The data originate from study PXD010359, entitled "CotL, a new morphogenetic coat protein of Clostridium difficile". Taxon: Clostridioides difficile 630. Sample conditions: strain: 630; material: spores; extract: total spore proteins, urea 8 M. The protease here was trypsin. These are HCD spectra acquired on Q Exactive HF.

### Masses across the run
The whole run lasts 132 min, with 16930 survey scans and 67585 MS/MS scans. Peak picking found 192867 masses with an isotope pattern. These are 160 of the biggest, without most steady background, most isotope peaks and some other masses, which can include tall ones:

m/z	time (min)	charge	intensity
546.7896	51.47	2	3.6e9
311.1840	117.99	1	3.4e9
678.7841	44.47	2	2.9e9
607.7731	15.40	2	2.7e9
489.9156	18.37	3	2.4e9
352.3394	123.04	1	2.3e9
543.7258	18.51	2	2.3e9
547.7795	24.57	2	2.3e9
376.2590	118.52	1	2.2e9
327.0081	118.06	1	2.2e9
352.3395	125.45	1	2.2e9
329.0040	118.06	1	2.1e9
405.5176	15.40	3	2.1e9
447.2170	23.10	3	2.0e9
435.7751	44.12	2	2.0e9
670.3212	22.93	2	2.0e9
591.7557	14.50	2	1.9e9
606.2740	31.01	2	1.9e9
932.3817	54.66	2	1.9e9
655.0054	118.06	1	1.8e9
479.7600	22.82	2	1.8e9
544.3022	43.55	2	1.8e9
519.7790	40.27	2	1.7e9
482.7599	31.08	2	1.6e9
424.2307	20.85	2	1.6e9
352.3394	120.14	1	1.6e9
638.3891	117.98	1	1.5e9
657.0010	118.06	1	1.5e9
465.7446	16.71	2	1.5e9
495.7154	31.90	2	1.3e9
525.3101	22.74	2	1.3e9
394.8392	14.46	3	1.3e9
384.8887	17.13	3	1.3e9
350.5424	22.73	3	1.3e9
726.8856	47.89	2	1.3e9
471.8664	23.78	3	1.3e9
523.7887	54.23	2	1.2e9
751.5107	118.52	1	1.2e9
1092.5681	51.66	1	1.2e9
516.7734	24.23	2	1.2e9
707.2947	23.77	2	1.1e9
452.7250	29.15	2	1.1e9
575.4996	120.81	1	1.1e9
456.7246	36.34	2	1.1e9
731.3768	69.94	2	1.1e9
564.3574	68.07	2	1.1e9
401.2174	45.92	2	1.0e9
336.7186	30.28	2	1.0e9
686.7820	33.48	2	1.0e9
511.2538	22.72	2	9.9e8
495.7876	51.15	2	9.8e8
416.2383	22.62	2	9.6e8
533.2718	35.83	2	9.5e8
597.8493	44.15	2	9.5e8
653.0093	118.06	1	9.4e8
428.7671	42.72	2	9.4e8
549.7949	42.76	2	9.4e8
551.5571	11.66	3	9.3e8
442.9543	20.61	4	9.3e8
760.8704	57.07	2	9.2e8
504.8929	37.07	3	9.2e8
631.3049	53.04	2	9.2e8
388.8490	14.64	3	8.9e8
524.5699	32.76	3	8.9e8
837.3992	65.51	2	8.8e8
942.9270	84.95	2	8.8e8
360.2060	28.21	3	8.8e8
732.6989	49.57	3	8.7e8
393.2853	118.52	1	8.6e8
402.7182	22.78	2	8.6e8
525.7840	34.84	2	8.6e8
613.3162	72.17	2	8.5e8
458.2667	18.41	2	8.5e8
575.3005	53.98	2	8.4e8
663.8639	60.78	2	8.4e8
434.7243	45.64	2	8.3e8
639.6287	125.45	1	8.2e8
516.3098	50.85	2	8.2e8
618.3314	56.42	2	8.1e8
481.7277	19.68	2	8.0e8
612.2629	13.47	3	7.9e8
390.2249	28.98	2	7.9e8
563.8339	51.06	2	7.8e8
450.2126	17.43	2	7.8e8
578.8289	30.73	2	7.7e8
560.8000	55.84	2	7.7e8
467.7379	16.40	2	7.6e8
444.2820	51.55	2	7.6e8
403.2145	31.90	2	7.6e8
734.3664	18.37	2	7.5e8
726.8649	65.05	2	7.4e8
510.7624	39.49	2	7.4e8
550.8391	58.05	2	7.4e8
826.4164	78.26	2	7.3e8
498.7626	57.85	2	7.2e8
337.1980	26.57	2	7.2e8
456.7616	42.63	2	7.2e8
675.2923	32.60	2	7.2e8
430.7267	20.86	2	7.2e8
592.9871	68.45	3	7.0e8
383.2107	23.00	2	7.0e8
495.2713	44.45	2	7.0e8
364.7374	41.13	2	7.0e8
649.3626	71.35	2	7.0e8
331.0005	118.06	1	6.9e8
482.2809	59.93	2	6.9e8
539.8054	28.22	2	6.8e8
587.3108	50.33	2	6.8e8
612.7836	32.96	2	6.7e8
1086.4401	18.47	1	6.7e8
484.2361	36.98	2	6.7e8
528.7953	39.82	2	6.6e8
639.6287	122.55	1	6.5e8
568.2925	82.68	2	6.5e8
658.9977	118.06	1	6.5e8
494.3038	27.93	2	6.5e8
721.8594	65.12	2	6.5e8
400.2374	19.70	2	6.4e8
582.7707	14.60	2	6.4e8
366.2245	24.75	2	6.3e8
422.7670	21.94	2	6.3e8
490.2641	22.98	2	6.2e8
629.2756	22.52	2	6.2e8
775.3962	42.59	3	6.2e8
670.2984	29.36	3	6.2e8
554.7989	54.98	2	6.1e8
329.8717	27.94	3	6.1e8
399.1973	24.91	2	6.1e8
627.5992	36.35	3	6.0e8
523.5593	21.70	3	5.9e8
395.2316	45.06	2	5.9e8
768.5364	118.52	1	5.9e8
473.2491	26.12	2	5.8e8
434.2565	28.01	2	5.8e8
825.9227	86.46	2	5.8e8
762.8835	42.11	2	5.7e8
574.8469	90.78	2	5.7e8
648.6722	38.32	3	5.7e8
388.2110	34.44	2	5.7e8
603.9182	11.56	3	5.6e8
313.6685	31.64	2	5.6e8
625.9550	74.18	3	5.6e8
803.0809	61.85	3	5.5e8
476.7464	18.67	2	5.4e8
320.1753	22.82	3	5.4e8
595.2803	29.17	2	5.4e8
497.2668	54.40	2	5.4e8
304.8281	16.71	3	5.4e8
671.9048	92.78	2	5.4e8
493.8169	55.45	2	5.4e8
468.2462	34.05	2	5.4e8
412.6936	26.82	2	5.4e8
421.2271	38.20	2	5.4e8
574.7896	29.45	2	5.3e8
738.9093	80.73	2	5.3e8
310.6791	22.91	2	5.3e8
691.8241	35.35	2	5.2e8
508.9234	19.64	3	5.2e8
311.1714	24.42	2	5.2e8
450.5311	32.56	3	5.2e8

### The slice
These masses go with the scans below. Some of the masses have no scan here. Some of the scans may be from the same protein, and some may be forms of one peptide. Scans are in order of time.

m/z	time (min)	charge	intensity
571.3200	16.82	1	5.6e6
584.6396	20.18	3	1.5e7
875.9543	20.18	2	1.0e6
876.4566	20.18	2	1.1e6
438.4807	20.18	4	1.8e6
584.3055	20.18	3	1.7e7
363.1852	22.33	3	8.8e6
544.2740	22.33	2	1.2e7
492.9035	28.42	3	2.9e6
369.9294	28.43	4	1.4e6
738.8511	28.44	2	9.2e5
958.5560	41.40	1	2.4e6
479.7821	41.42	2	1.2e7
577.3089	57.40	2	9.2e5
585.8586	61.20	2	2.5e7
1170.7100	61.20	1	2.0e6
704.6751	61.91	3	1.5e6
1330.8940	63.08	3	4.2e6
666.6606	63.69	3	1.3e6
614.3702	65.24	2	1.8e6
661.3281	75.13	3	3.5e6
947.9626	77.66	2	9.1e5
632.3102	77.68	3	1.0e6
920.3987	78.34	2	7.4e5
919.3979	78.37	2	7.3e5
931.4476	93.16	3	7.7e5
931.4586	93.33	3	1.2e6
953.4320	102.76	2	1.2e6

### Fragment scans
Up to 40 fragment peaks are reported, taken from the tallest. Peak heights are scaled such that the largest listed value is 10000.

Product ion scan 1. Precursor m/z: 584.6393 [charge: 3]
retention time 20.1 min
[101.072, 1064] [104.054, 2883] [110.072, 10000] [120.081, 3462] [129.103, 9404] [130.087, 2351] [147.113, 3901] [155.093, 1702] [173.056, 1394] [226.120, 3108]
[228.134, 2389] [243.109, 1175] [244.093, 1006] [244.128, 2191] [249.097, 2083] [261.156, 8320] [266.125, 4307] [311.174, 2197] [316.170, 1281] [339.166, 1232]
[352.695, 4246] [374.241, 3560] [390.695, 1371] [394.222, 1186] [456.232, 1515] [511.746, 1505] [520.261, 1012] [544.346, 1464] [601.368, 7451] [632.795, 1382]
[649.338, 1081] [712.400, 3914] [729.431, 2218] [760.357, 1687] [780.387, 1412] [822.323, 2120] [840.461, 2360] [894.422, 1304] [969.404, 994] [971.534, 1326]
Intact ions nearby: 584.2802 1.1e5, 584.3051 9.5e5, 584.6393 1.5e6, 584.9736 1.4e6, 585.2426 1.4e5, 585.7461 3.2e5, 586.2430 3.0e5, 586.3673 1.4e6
Interpreted peaks: 101.072: imm. Q, 104.054: imm. M, 110.072: imm. H, 129.103: y1-H2O, 130.087: y1-NH3, 147.113: y1, 228.134: internal-IN, 243.109: internal-NQ, 244.128: y2-NH3, 249.097: b2-NH3, 261.156: y2, 266.125: b2, 316.170: b6-H2O^2+, 374.241: y3, 390.695: b7^2+, 394.222: b3, 511.746: b9^2+, 544.346: y5, 601.368: y6, 632.795: b12^2+, 649.338: b6, 712.400: y7-NH3, 729.431: y7, 780.387: b7, 840.461: y8-NH3, 894.422: b8, 971.534: y9
Plausible peptides:
1. HQKPSAMNQQGGIINK picked at isotope +1 99%
From: Large ribosomal subunit protein uL24 (rplX, Q18CG6)

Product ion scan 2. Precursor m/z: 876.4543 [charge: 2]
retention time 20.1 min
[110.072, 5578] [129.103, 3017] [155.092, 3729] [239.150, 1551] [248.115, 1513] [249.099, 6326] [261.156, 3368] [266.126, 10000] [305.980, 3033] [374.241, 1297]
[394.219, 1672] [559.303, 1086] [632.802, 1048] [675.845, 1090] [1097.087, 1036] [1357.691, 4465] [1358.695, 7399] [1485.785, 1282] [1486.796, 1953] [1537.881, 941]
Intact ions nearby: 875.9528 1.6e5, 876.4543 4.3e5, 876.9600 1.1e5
Interpreted peaks: 110.072: imm. H, 129.103: y1-H2O, 248.115: b2-H2O, 249.099: b2-NH3, 261.156: y2, 266.126: b2, 374.241: y3, 394.219: b3, 632.802: b12^2+, 1357.691: y13, 1358.695: y13 13C, 1485.785: y14, 1486.796: y14 13C
Plausible peptides:
1. HQKPSAMNQQGGIINK picked at isotope +1 90%
From: Large ribosomal subunit protein uL24 (rplX, Q18CG6)

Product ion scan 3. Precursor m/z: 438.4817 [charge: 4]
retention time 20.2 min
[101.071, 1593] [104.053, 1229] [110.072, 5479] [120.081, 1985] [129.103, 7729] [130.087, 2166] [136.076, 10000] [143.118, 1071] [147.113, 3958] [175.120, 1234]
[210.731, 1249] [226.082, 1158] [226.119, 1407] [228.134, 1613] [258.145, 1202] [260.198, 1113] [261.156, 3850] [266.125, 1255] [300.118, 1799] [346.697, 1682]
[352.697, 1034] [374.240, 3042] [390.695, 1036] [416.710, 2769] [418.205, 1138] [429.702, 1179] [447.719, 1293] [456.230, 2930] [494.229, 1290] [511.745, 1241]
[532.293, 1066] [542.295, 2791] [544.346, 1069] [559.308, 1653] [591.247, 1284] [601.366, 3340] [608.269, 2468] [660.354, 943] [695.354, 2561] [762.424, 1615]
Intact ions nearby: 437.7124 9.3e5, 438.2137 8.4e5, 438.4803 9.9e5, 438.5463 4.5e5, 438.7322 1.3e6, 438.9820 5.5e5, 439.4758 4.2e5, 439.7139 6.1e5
Interpreted peaks: 101.071: imm. Q, 104.053: imm. M, 110.072: imm. H, 129.103: y1-H2O, 130.087: y1-NH3, 147.113: y1, 228.134: internal-GGI, 261.156: y2, 266.125: b2, 374.240: y3, 390.695: b7^2+, 447.719: b8^2+, 511.745: b9^2+, 544.346: y5, 601.366: y6
Plausible peptides:
1. HQKPSAMNQQGGIINK 99%
From: Large ribosomal subunit protein uL24 (rplX, Q18CG6)

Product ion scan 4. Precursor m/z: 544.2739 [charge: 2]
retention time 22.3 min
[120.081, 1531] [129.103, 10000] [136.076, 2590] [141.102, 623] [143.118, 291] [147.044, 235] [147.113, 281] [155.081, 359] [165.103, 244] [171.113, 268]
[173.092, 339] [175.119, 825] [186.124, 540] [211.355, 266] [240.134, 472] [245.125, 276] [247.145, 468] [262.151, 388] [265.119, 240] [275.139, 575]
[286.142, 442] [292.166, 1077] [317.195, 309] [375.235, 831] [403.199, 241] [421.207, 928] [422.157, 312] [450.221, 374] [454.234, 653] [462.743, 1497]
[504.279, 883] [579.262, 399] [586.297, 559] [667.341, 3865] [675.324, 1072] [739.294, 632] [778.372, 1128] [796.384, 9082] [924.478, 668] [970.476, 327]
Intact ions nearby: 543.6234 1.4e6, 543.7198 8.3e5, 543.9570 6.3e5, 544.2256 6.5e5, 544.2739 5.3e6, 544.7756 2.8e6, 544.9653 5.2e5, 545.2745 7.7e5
Interpreted peaks: 136.076: imm. Y, 175.119: y1, 245.125: y2-NH3, 262.151: y2, 275.139: b2-NH3, 292.166: b2, 375.235: y3, 403.199: b3-H2O, 421.207: b3, 422.157: internal-EYE, 454.234: y7-NH3^2+, 462.743: y7^2+, 504.279: y4, 667.341: y5, 778.372: y6-H2O, 796.384: y6, 924.478: y7
Plausible peptides:
1. YKEYEISR 99%
From: Phage protein (CD630_09750, Q183Y0)

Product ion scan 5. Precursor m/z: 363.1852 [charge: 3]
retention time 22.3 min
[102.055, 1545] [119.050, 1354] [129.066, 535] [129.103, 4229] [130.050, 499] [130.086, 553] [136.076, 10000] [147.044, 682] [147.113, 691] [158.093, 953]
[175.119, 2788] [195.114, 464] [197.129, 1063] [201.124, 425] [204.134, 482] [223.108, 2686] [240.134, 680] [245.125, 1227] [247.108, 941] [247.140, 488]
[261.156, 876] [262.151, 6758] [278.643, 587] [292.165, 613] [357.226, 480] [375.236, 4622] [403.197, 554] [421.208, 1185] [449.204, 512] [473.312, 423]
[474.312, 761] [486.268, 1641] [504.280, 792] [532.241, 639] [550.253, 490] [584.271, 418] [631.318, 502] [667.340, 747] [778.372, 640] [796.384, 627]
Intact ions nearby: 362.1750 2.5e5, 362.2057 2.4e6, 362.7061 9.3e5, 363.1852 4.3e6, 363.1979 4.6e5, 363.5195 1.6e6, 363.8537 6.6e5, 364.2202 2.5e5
The same neutral mass as scan 4, in a different charge state and at about the same time. Recurring here: that scan's b2, b3, y1, y2, y3, y4, y5 and y6.
Interpreted peaks: 102.055: imm. E, 136.076: imm. Y, 158.093: y1-NH3, 175.119: y1, 201.124: internal-IS, 245.125: y2-NH3, 262.151: y2, 292.165: b2, 357.226: y3-H2O, 375.236: y3, 403.197: b3-H2O, 421.208: b3, 486.268: y4-H2O, 504.280: y4, 550.253: internal-KEYE, 584.271: b4, 667.340: y5, 778.372: y6-H2O, 796.384: y6
Plausible peptides:
1. YKEYEISR 99%
From: Phage protein (CD630_09750, Q183Y0)

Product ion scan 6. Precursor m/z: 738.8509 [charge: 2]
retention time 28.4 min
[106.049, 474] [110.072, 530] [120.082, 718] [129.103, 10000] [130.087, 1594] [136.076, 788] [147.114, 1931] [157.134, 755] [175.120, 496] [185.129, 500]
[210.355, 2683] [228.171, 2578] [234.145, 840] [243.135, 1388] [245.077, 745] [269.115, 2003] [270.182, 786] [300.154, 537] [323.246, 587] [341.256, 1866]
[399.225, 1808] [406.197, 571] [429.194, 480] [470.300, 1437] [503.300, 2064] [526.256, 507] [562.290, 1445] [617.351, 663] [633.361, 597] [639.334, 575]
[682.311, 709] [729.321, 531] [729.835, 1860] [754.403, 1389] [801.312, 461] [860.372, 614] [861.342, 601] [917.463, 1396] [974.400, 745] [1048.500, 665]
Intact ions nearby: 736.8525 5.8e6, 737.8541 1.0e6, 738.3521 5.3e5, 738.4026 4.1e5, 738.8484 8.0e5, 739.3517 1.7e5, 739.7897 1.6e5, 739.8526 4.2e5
Interpreted peaks: 110.072: imm. H, 129.103: y1-H2O, 130.087: y1-NH3, 136.076: imm. Y, 147.114: y1, 157.134: a2, 185.129: b2, 300.154: b3, 429.194: b4, 503.300: y4, 617.351: y5, 682.311: y11^2+, 729.835: p-H2O^2+, 754.403: y6, 860.372: b7, 917.463: y7, 974.400: b8, 1048.500: y8
Plausible peptides:
1. IADEMYHNPMKK 99%
From: Phage protein (CD630_09750, Q183Y0)

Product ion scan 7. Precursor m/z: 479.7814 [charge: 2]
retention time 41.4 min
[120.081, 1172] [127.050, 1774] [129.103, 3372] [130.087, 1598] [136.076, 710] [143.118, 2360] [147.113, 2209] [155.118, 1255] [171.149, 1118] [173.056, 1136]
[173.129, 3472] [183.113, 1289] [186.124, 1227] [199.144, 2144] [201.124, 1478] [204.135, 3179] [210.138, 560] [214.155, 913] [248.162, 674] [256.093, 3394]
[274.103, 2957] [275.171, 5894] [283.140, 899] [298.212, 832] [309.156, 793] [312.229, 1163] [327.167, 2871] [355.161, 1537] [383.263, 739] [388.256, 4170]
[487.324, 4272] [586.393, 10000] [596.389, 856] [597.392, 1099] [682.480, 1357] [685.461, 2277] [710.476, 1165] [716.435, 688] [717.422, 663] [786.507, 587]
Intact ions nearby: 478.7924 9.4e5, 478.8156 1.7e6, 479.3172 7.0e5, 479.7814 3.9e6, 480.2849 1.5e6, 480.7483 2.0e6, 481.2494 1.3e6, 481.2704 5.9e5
Interpreted peaks: 129.103: y1-H2O, 130.087: y1-NH3, 147.113: y1, 171.149: internal-VV-CO, 173.056: b2, 173.129: internal-TV-CO, 183.113: internal-TV-H2O, 186.124: y2-H2O, 199.144: internal-VV, 201.124: internal-TV, 204.135: y2, 256.093: b3-H2O, 274.103: b3, 275.171: y3, 298.212: internal-VVV, 312.229: internal-VVI, 355.161: b4-H2O, 383.263: internal-VVIA, 388.256: y4, 487.324: y5, 586.393: y6, 685.461: y7, 786.507: y8
Plausible peptides:
1. GDTVVVIAGK 99%
From: Large ribosomal subunit protein uL24 (rplX, Q18CG6)

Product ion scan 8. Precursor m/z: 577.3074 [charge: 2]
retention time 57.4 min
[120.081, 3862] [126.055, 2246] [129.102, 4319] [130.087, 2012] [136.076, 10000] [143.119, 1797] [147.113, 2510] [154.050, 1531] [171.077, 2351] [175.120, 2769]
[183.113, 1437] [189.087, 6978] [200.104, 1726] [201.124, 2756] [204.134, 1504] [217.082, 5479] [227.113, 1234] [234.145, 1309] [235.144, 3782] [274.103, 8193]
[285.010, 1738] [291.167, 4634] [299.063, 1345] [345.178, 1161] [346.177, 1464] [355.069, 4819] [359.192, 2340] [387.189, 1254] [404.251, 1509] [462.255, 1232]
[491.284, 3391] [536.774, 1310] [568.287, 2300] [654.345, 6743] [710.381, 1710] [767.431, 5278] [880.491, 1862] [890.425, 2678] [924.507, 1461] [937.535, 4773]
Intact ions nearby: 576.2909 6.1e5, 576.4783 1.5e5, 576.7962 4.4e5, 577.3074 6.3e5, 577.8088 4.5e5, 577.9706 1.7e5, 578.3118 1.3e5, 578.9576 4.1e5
Interpreted peaks: 129.102: y1-H2O, 130.087: y1-NH3, 136.076: imm. Y, 147.113: y1, 183.113: internal-SI-H2O, 189.087: a2, 201.124: internal-SI, 204.134: y2, 217.082: b2, 274.103: b3, 291.167: y3, 345.178: internal-SISG, 359.192: a4, 387.189: b4, 404.251: y4, 491.284: y5, 654.345: y6, 767.431: y7, 937.535: y9
Plausible peptides:
1. SEGLIYSISGK 99%
From: Transcriptional regulator DdlR (ddlR, A0A9P4DA73)

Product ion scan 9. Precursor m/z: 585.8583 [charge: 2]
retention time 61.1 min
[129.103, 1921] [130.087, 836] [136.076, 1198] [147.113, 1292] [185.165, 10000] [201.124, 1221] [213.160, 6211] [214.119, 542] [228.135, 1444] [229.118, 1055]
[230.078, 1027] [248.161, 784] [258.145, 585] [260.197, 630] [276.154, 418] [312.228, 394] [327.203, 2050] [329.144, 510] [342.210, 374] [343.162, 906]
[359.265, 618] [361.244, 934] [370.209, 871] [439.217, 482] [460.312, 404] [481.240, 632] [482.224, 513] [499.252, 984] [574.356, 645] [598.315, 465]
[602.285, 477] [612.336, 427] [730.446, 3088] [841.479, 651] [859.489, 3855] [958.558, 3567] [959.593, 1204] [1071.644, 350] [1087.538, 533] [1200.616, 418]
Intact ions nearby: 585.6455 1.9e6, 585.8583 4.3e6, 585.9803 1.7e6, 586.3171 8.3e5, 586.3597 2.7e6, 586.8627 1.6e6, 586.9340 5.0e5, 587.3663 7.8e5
Interpreted peaks: 129.103: y1-H2O, 130.087: y1-NH3, 147.113: y1, 185.165: a2, 201.124: internal-VE-CO, 213.160: b2, 214.119: internal-VN, 229.118: internal-VE, 248.161: y2, 312.228: b3, 327.203: internal-NVI, 361.244: y3, 370.209: internal-GVNV, 460.312: y4, 574.356: y5, 730.446: y7, 841.479: y8-H2O, 859.489: y8, 958.558: y9, 1071.644: y10
Plausible peptides:
1. VLVEGVNVITK 99%
From: Large ribosomal subunit protein uL24 (rplX, Q18CG6)

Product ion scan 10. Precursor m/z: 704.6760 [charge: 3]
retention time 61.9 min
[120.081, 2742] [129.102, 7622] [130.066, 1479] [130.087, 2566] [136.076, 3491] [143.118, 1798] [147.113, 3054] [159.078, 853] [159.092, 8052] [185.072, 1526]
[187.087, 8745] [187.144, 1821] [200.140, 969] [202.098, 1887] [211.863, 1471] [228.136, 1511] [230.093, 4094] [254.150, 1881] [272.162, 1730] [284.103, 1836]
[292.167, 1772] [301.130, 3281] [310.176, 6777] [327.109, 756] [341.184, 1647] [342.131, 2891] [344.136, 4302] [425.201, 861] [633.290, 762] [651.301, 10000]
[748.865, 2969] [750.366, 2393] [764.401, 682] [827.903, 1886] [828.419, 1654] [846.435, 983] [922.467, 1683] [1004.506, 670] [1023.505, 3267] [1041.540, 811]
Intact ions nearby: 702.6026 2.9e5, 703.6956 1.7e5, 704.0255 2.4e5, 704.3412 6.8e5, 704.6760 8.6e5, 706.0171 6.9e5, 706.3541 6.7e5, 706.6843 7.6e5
Interpreted peaks: nothing assigned
Plausible peptides: unassigned

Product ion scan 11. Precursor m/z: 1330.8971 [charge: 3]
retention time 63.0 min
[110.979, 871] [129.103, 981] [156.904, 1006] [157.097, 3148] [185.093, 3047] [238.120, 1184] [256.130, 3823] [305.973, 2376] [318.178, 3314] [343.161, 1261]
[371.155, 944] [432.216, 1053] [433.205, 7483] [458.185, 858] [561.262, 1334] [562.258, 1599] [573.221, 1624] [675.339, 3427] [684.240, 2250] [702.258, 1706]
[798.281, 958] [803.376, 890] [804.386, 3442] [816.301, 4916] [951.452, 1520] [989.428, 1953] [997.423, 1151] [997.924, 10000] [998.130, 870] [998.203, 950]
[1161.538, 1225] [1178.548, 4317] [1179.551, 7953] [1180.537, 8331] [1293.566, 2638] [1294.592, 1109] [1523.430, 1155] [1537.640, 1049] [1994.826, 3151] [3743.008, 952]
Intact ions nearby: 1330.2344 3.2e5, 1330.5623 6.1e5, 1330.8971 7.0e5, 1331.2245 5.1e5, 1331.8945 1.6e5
Interpreted peaks: nothing assigned
Plausible peptides: unidentified

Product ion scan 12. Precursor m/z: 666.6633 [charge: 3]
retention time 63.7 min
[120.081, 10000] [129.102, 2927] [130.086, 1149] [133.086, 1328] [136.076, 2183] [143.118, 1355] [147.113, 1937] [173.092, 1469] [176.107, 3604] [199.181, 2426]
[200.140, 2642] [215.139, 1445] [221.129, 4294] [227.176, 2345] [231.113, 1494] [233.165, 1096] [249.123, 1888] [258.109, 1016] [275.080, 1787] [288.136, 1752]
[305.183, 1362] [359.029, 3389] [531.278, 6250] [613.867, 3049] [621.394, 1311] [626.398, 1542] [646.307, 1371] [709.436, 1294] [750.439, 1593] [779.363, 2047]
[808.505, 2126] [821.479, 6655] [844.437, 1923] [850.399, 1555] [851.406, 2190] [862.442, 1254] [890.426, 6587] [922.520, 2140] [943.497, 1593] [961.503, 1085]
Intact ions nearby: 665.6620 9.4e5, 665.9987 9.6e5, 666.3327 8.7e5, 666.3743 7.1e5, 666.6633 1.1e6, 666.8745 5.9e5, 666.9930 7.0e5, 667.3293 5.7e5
Interpreted peaks: 120.081: imm. F, 129.102: y1-H2O, 130.086: y1-NH3, 147.113: y1, 173.092: a2, 305.183: y3, 531.278: y5, 646.307: y6, 844.437: b8-H2O, 862.442: b8, 890.426: y8, 943.497: b9-H2O, 961.503: b9
Plausible peptides:
1. EAPIHISNVM[Oxidation]PFDPETGK 90%
From: Large ribosomal subunit protein uL24 (rplX, Q18CG6)

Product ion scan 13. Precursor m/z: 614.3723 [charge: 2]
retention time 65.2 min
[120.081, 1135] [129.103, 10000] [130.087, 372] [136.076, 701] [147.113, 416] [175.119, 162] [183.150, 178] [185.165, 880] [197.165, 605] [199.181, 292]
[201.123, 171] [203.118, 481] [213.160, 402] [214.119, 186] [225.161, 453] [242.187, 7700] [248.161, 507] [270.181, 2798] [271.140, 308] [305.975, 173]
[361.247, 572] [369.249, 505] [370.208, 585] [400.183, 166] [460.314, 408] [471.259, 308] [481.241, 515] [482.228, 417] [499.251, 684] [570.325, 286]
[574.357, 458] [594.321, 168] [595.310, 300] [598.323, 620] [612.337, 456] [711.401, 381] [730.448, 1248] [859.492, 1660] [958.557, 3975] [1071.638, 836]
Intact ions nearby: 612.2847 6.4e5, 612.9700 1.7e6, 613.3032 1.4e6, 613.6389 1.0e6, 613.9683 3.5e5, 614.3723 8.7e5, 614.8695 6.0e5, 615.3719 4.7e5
Against scan 9, this peptide measures about 57.03 Da heavier. Recurring here: that scan's y2, y3, y4, y5, y7, y8, y9 and y10. Moved by the same mass: that scan's b2 to 270.181, b3 to 369.249.
Interpreted peaks: 129.103: a1, 130.087: y1-NH3, 147.113: y1, 185.165: internal-LV-CO, 213.160: internal-LV, 214.119: internal-VN, 242.187: a2, 248.161: y2, 270.181: b2, 271.140: internal-GVN, 361.247: y3, 369.249: b3, 370.208: internal-GVNV, 400.183: internal-EGVN, 460.314: y4, 574.357: y5, 730.448: y7, 859.492: y8, 958.557: y9, 1071.638: y10
Plausible peptides:
1. [Carbamidomethyl]-VLVEGVNVITK 85%
2. something else 15%
From: Large ribosomal subunit protein uL24 (rplX, Q18CG6)

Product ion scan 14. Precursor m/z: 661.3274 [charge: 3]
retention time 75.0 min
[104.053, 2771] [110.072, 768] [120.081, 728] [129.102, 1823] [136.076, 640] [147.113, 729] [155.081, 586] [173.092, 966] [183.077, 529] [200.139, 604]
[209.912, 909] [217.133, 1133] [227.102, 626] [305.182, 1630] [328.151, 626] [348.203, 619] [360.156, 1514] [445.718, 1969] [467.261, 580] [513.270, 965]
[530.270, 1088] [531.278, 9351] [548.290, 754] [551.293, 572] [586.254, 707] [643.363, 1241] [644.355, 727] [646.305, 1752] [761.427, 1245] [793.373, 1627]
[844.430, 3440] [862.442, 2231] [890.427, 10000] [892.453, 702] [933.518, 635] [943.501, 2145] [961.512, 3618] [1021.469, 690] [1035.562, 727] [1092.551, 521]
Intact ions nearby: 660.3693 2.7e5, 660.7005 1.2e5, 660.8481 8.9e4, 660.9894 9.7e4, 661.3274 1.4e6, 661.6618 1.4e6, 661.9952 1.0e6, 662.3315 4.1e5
Relative to scan 12, this peptide measures about 16.01 Da lighter. Recurring here: scan 12's b8, b9, y1, y3, y5, y6 and y8.
Interpreted peaks: 104.053: imm. M, 110.072: imm. H, 120.081: imm. F, 129.102: y1-H2O, 147.113: y1, 173.092: a2, 183.077: b2-H2O, 227.102: internal-PE, 305.182: y3, 328.151: internal-PET, 348.203: internal-PIH, 360.156: internal-PFD, 445.718: y8^2+, 513.270: y5-H2O, 530.270: b5-H2O, 531.278: y5, 586.254: internal-PFDPE, 643.363: b6-H2O, 646.305: y6, 793.373: y7, 844.430: b8-H2O, 862.442: b8, 890.427: y8, 933.518: a9, 943.501: b9-H2O, 961.512: b9, 1021.469: y9, 1092.551: b10
Plausible peptides:
1. EAPIHISNVMPFDPETGK 99%
From: Large ribosomal subunit protein uL24 (rplX, Q18CG6)

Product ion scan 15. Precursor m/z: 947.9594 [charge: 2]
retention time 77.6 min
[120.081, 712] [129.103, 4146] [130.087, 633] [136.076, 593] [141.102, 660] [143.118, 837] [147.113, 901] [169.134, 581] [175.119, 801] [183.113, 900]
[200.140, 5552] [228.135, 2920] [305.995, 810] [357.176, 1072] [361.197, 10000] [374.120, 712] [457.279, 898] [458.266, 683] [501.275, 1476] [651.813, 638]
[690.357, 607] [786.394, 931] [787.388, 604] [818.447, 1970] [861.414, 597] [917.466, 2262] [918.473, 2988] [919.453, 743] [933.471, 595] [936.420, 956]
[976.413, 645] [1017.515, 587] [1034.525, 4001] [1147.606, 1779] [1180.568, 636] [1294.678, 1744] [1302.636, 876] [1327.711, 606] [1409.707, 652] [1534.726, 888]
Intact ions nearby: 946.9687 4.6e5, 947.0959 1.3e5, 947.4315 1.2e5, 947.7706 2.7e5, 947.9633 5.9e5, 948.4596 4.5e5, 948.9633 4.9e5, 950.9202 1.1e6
Interpreted peaks: 120.081: imm. F, 175.119: y1, 200.140: a2, 228.135: b2, 357.176: b3, 361.197: y2, 374.120: internal-EED, 690.357: y5, 818.447: y6, 933.471: y7, 1034.525: y8, 1147.606: y9, 1294.678: y10, 1409.707: y11, 1534.726: b13
Plausible peptides:
1. NIEEDFITDKTLDWR 99%
From: Phage protein (CD630_09750, Q183Y0)

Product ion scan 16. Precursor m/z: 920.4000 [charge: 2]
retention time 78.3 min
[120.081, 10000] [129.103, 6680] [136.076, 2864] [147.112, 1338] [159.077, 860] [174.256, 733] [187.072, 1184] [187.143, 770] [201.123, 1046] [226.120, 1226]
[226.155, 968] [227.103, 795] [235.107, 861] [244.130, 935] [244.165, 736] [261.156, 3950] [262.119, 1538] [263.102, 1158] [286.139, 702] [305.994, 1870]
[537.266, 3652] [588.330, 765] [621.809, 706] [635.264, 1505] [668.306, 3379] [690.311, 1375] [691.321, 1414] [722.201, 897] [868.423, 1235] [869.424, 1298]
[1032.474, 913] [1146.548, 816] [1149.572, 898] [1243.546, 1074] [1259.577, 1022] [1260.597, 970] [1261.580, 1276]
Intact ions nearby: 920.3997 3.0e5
Interpreted peaks: 120.081: imm. F, 129.103: y1-H2O, 136.076: imm. Y, 147.112: y1, 159.077: a2, 187.072: b2, 201.123: internal-SI, 244.130: y2-NH3, 261.156: y2, 262.119: internal-FN, 537.266: y4, 668.306: y5, 868.423: y7, 869.424: y7 13C, 1259.577: y10
Plausible peptides:
1. GEFNMNNYSIMFENK picked at isotope +2 98%
From: Phage protein (CD630_09750, Q183Y0)

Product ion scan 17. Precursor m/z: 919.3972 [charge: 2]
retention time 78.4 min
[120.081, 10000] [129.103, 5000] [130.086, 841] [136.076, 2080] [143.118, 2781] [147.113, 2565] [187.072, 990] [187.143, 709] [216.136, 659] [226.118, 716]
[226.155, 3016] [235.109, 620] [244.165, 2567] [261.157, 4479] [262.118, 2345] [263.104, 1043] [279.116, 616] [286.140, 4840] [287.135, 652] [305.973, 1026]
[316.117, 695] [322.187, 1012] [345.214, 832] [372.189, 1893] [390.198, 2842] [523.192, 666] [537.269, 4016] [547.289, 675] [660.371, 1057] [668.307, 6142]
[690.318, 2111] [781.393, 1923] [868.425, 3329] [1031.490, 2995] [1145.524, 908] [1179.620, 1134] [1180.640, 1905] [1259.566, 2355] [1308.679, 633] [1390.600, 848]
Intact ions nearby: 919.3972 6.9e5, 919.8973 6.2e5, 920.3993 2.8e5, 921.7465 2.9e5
Interpreted peaks: 120.081: imm. F, 129.103: y1-H2O, 130.086: y1-NH3, 136.076: imm. Y, 147.113: y1, 187.072: b2, 261.157: y2, 262.118: internal-FN, 279.116: internal-MF, 372.189: y3-H2O, 390.198: y3, 537.269: y4, 668.307: y5, 781.393: y6, 868.425: y7, 1031.490: y8, 1145.524: y9, 1259.566: y10, 1390.600: y11
Plausible peptides:
1. GEFNMNNYSIMFENK 99%
From: Phage protein (CD630_09750, Q183Y0)

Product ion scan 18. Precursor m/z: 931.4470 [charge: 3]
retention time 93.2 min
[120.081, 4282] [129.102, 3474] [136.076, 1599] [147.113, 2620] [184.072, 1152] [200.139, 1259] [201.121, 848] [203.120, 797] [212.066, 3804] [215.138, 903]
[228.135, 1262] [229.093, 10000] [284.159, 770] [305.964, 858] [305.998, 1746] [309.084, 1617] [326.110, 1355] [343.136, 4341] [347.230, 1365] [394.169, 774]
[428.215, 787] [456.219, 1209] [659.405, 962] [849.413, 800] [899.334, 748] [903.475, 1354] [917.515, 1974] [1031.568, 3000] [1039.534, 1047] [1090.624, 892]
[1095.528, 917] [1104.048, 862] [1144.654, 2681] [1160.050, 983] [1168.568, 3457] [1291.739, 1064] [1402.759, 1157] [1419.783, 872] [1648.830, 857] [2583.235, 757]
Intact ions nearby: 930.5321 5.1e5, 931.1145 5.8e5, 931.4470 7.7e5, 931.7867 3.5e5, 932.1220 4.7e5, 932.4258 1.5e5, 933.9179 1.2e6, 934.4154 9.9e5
Interpreted peaks: 120.081: imm. F, 129.102: y1-H2O, 147.113: y1, 200.139: internal-NI-CO, 201.121: internal-SI, 212.066: b2-NH3, 228.135: internal-NI, 229.093: b2, 326.110: b3-NH3, 343.136: b3, 347.230: y3, 428.215: internal-DALQ, 456.219: b4, 659.405: y6, 903.475: y8, 1031.568: y9, 1039.534: y17^2+, 1095.528: y18-NH3^2+, 1104.048: y18^2+, 1144.654: y10, 1160.050: y19-NH3^2+, 1168.568: y19^2+, 1291.739: y11, 1402.759: y12-NH3, 1419.783: y12
Plausible peptides:
1. NNNIEEDEWDIQFIKEDALQSIK picked at isotope +1 90%
From: Phage protein (CD630_09750, Q183Y0)

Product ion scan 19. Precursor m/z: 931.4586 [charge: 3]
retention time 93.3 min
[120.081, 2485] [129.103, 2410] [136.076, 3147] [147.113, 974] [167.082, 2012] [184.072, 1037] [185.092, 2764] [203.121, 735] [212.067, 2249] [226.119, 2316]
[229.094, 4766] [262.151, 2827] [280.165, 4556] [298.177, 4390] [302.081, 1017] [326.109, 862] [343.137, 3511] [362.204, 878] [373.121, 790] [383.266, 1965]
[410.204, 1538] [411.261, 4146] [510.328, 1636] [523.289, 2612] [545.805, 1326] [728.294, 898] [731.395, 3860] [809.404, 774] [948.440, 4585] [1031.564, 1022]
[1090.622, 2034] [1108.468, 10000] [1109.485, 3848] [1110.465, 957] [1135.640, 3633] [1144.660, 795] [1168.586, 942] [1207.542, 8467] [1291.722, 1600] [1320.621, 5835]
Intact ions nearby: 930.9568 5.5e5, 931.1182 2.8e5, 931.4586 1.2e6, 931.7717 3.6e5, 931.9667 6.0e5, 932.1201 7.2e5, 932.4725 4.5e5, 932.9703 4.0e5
Interpreted peaks: 120.081: imm. F, 129.103: y1-H2O, 147.113: y1, 212.067: b2-NH3, 229.094: b2, 326.109: b3-NH3, 343.137: b3, 1031.564: y9, 1144.660: y10, 1291.722: y11
Plausible peptides:
1. NNNIEEDEWDIQFIKEDALQSIK picked at isotope +1 90%
From: Phage protein (CD630_09750, Q183Y0)

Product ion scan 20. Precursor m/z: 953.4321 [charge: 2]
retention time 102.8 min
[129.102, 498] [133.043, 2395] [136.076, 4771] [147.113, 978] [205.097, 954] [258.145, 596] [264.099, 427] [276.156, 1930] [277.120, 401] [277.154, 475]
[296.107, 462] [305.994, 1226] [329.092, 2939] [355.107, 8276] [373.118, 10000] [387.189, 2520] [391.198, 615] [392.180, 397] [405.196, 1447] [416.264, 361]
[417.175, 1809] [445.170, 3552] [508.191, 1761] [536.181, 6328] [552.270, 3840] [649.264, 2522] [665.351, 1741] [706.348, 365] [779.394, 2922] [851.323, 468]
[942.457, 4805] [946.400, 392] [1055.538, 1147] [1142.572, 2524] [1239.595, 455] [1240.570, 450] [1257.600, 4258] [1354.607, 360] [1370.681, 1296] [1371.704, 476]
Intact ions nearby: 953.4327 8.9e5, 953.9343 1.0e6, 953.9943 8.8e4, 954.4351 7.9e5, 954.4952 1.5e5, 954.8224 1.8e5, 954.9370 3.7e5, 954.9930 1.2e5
Interpreted peaks: 129.102: y1-H2O, 133.043: imm. C(cam), 136.076: imm. Y, 147.113: y1, 258.145: y2-H2O, 276.156: y2, 277.120: internal-FE, 277.154: internal-YL, 355.107: b3-H2O, 373.118: b3, 387.189: y3-H2O, 391.198: internal-LYN, 392.180: internal-YLD, 405.196: y3, 536.181: b4, 552.270: y4, 649.264: b5, 665.351: y5, 779.394: y6, 851.323: b7, 942.457: y7, 946.400: b8-H2O, 1055.538: y8, 1142.572: y9, 1239.595: y10-H2O, 1240.570: y10-NH3, 1257.600: y10, 1354.607: b11, 1370.681: y11
Plausible peptides:
1. [Gln->pyro-Glu]-QTC[Carbamidomethyl]YLDSLYNLFEEK 99%
From: Phage protein (CD630_09750, Q183Y0)

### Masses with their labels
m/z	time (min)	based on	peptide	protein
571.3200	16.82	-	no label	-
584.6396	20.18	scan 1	HQKPSAMNQQGGIINK picked at isotope +1	rplX
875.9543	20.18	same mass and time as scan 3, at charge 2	HQKPSAMNQQGGIINK	rplX
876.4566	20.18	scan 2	HQKPSAMNQQGGIINK picked at isotope +1	rplX
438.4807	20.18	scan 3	HQKPSAMNQQGGIINK	rplX
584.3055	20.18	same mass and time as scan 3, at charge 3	HQKPSAMNQQGGIINK	rplX
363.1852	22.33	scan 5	YKEYEISR	Phage protein (Q183Y0)
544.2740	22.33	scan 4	YKEYEISR	Phage protein (Q183Y0)
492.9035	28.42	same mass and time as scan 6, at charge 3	IADEMYHNPMKK	Phage protein (Q183Y0)
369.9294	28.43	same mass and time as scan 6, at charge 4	IADEMYHNPMKK	Phage protein (Q183Y0)
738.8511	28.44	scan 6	IADEMYHNPMKK	Phage protein (Q183Y0)
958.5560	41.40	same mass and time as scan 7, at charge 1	GDTVVVIAGK	rplX
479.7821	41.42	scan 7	GDTVVVIAGK	rplX
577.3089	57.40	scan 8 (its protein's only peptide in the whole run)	SEGLIYSISGK	ddlR (rests on one peptide)
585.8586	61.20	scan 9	VLVEGVNVITK	rplX
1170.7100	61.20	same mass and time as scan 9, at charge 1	VLVEGVNVITK	rplX
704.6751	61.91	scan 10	no label	-
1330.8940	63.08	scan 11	no label	-
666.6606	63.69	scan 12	EAPIHISNVM[Oxidation]PFDPETGK	rplX
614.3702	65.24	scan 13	[Carbamidomethyl]-VLVEGVNVITK	rplX
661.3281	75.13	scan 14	EAPIHISNVMPFDPETGK	rplX
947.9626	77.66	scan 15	NIEEDFITDKTLDWR	Phage protein (Q183Y0)
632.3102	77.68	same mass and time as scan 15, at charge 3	NIEEDFITDKTLDWR	Phage protein (Q183Y0)
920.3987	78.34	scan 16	GEFNMNNYSIMFENK picked at isotope +2	Phage protein (Q183Y0)
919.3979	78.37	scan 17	GEFNMNNYSIMFENK	Phage protein (Q183Y0)
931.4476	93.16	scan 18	NNNIEEDEWDIQFIKEDALQSIK picked at isotope +1	Phage protein (Q183Y0)
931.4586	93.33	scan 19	NNNIEEDEWDIQFIKEDALQSIK picked at isotope +1	Phage protein (Q183Y0)
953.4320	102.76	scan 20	[Gln->pyro-Glu]-QTC[Carbamidomethyl]YLDSLYNLFEEK	Phage protein (Q183Y0)

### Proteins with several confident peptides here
- Scans 1, 2, 3, 7, 9, 12, 13 and 14: 4 peptides of Large ribosomal subunit protein uL24 (rplX, Q18CG6). These scans cover residues 6-15 and 33-77 of its 101 residues.
- Scans 4, 5, 6, 15, 16, 17, 18, 19 and 20: 6 peptides of Phage protein (CD630_09750, Q183Y0). These scans cover residues 8-22, 29-43, 53-90, 110-121 and 144-151 of its 198 residues.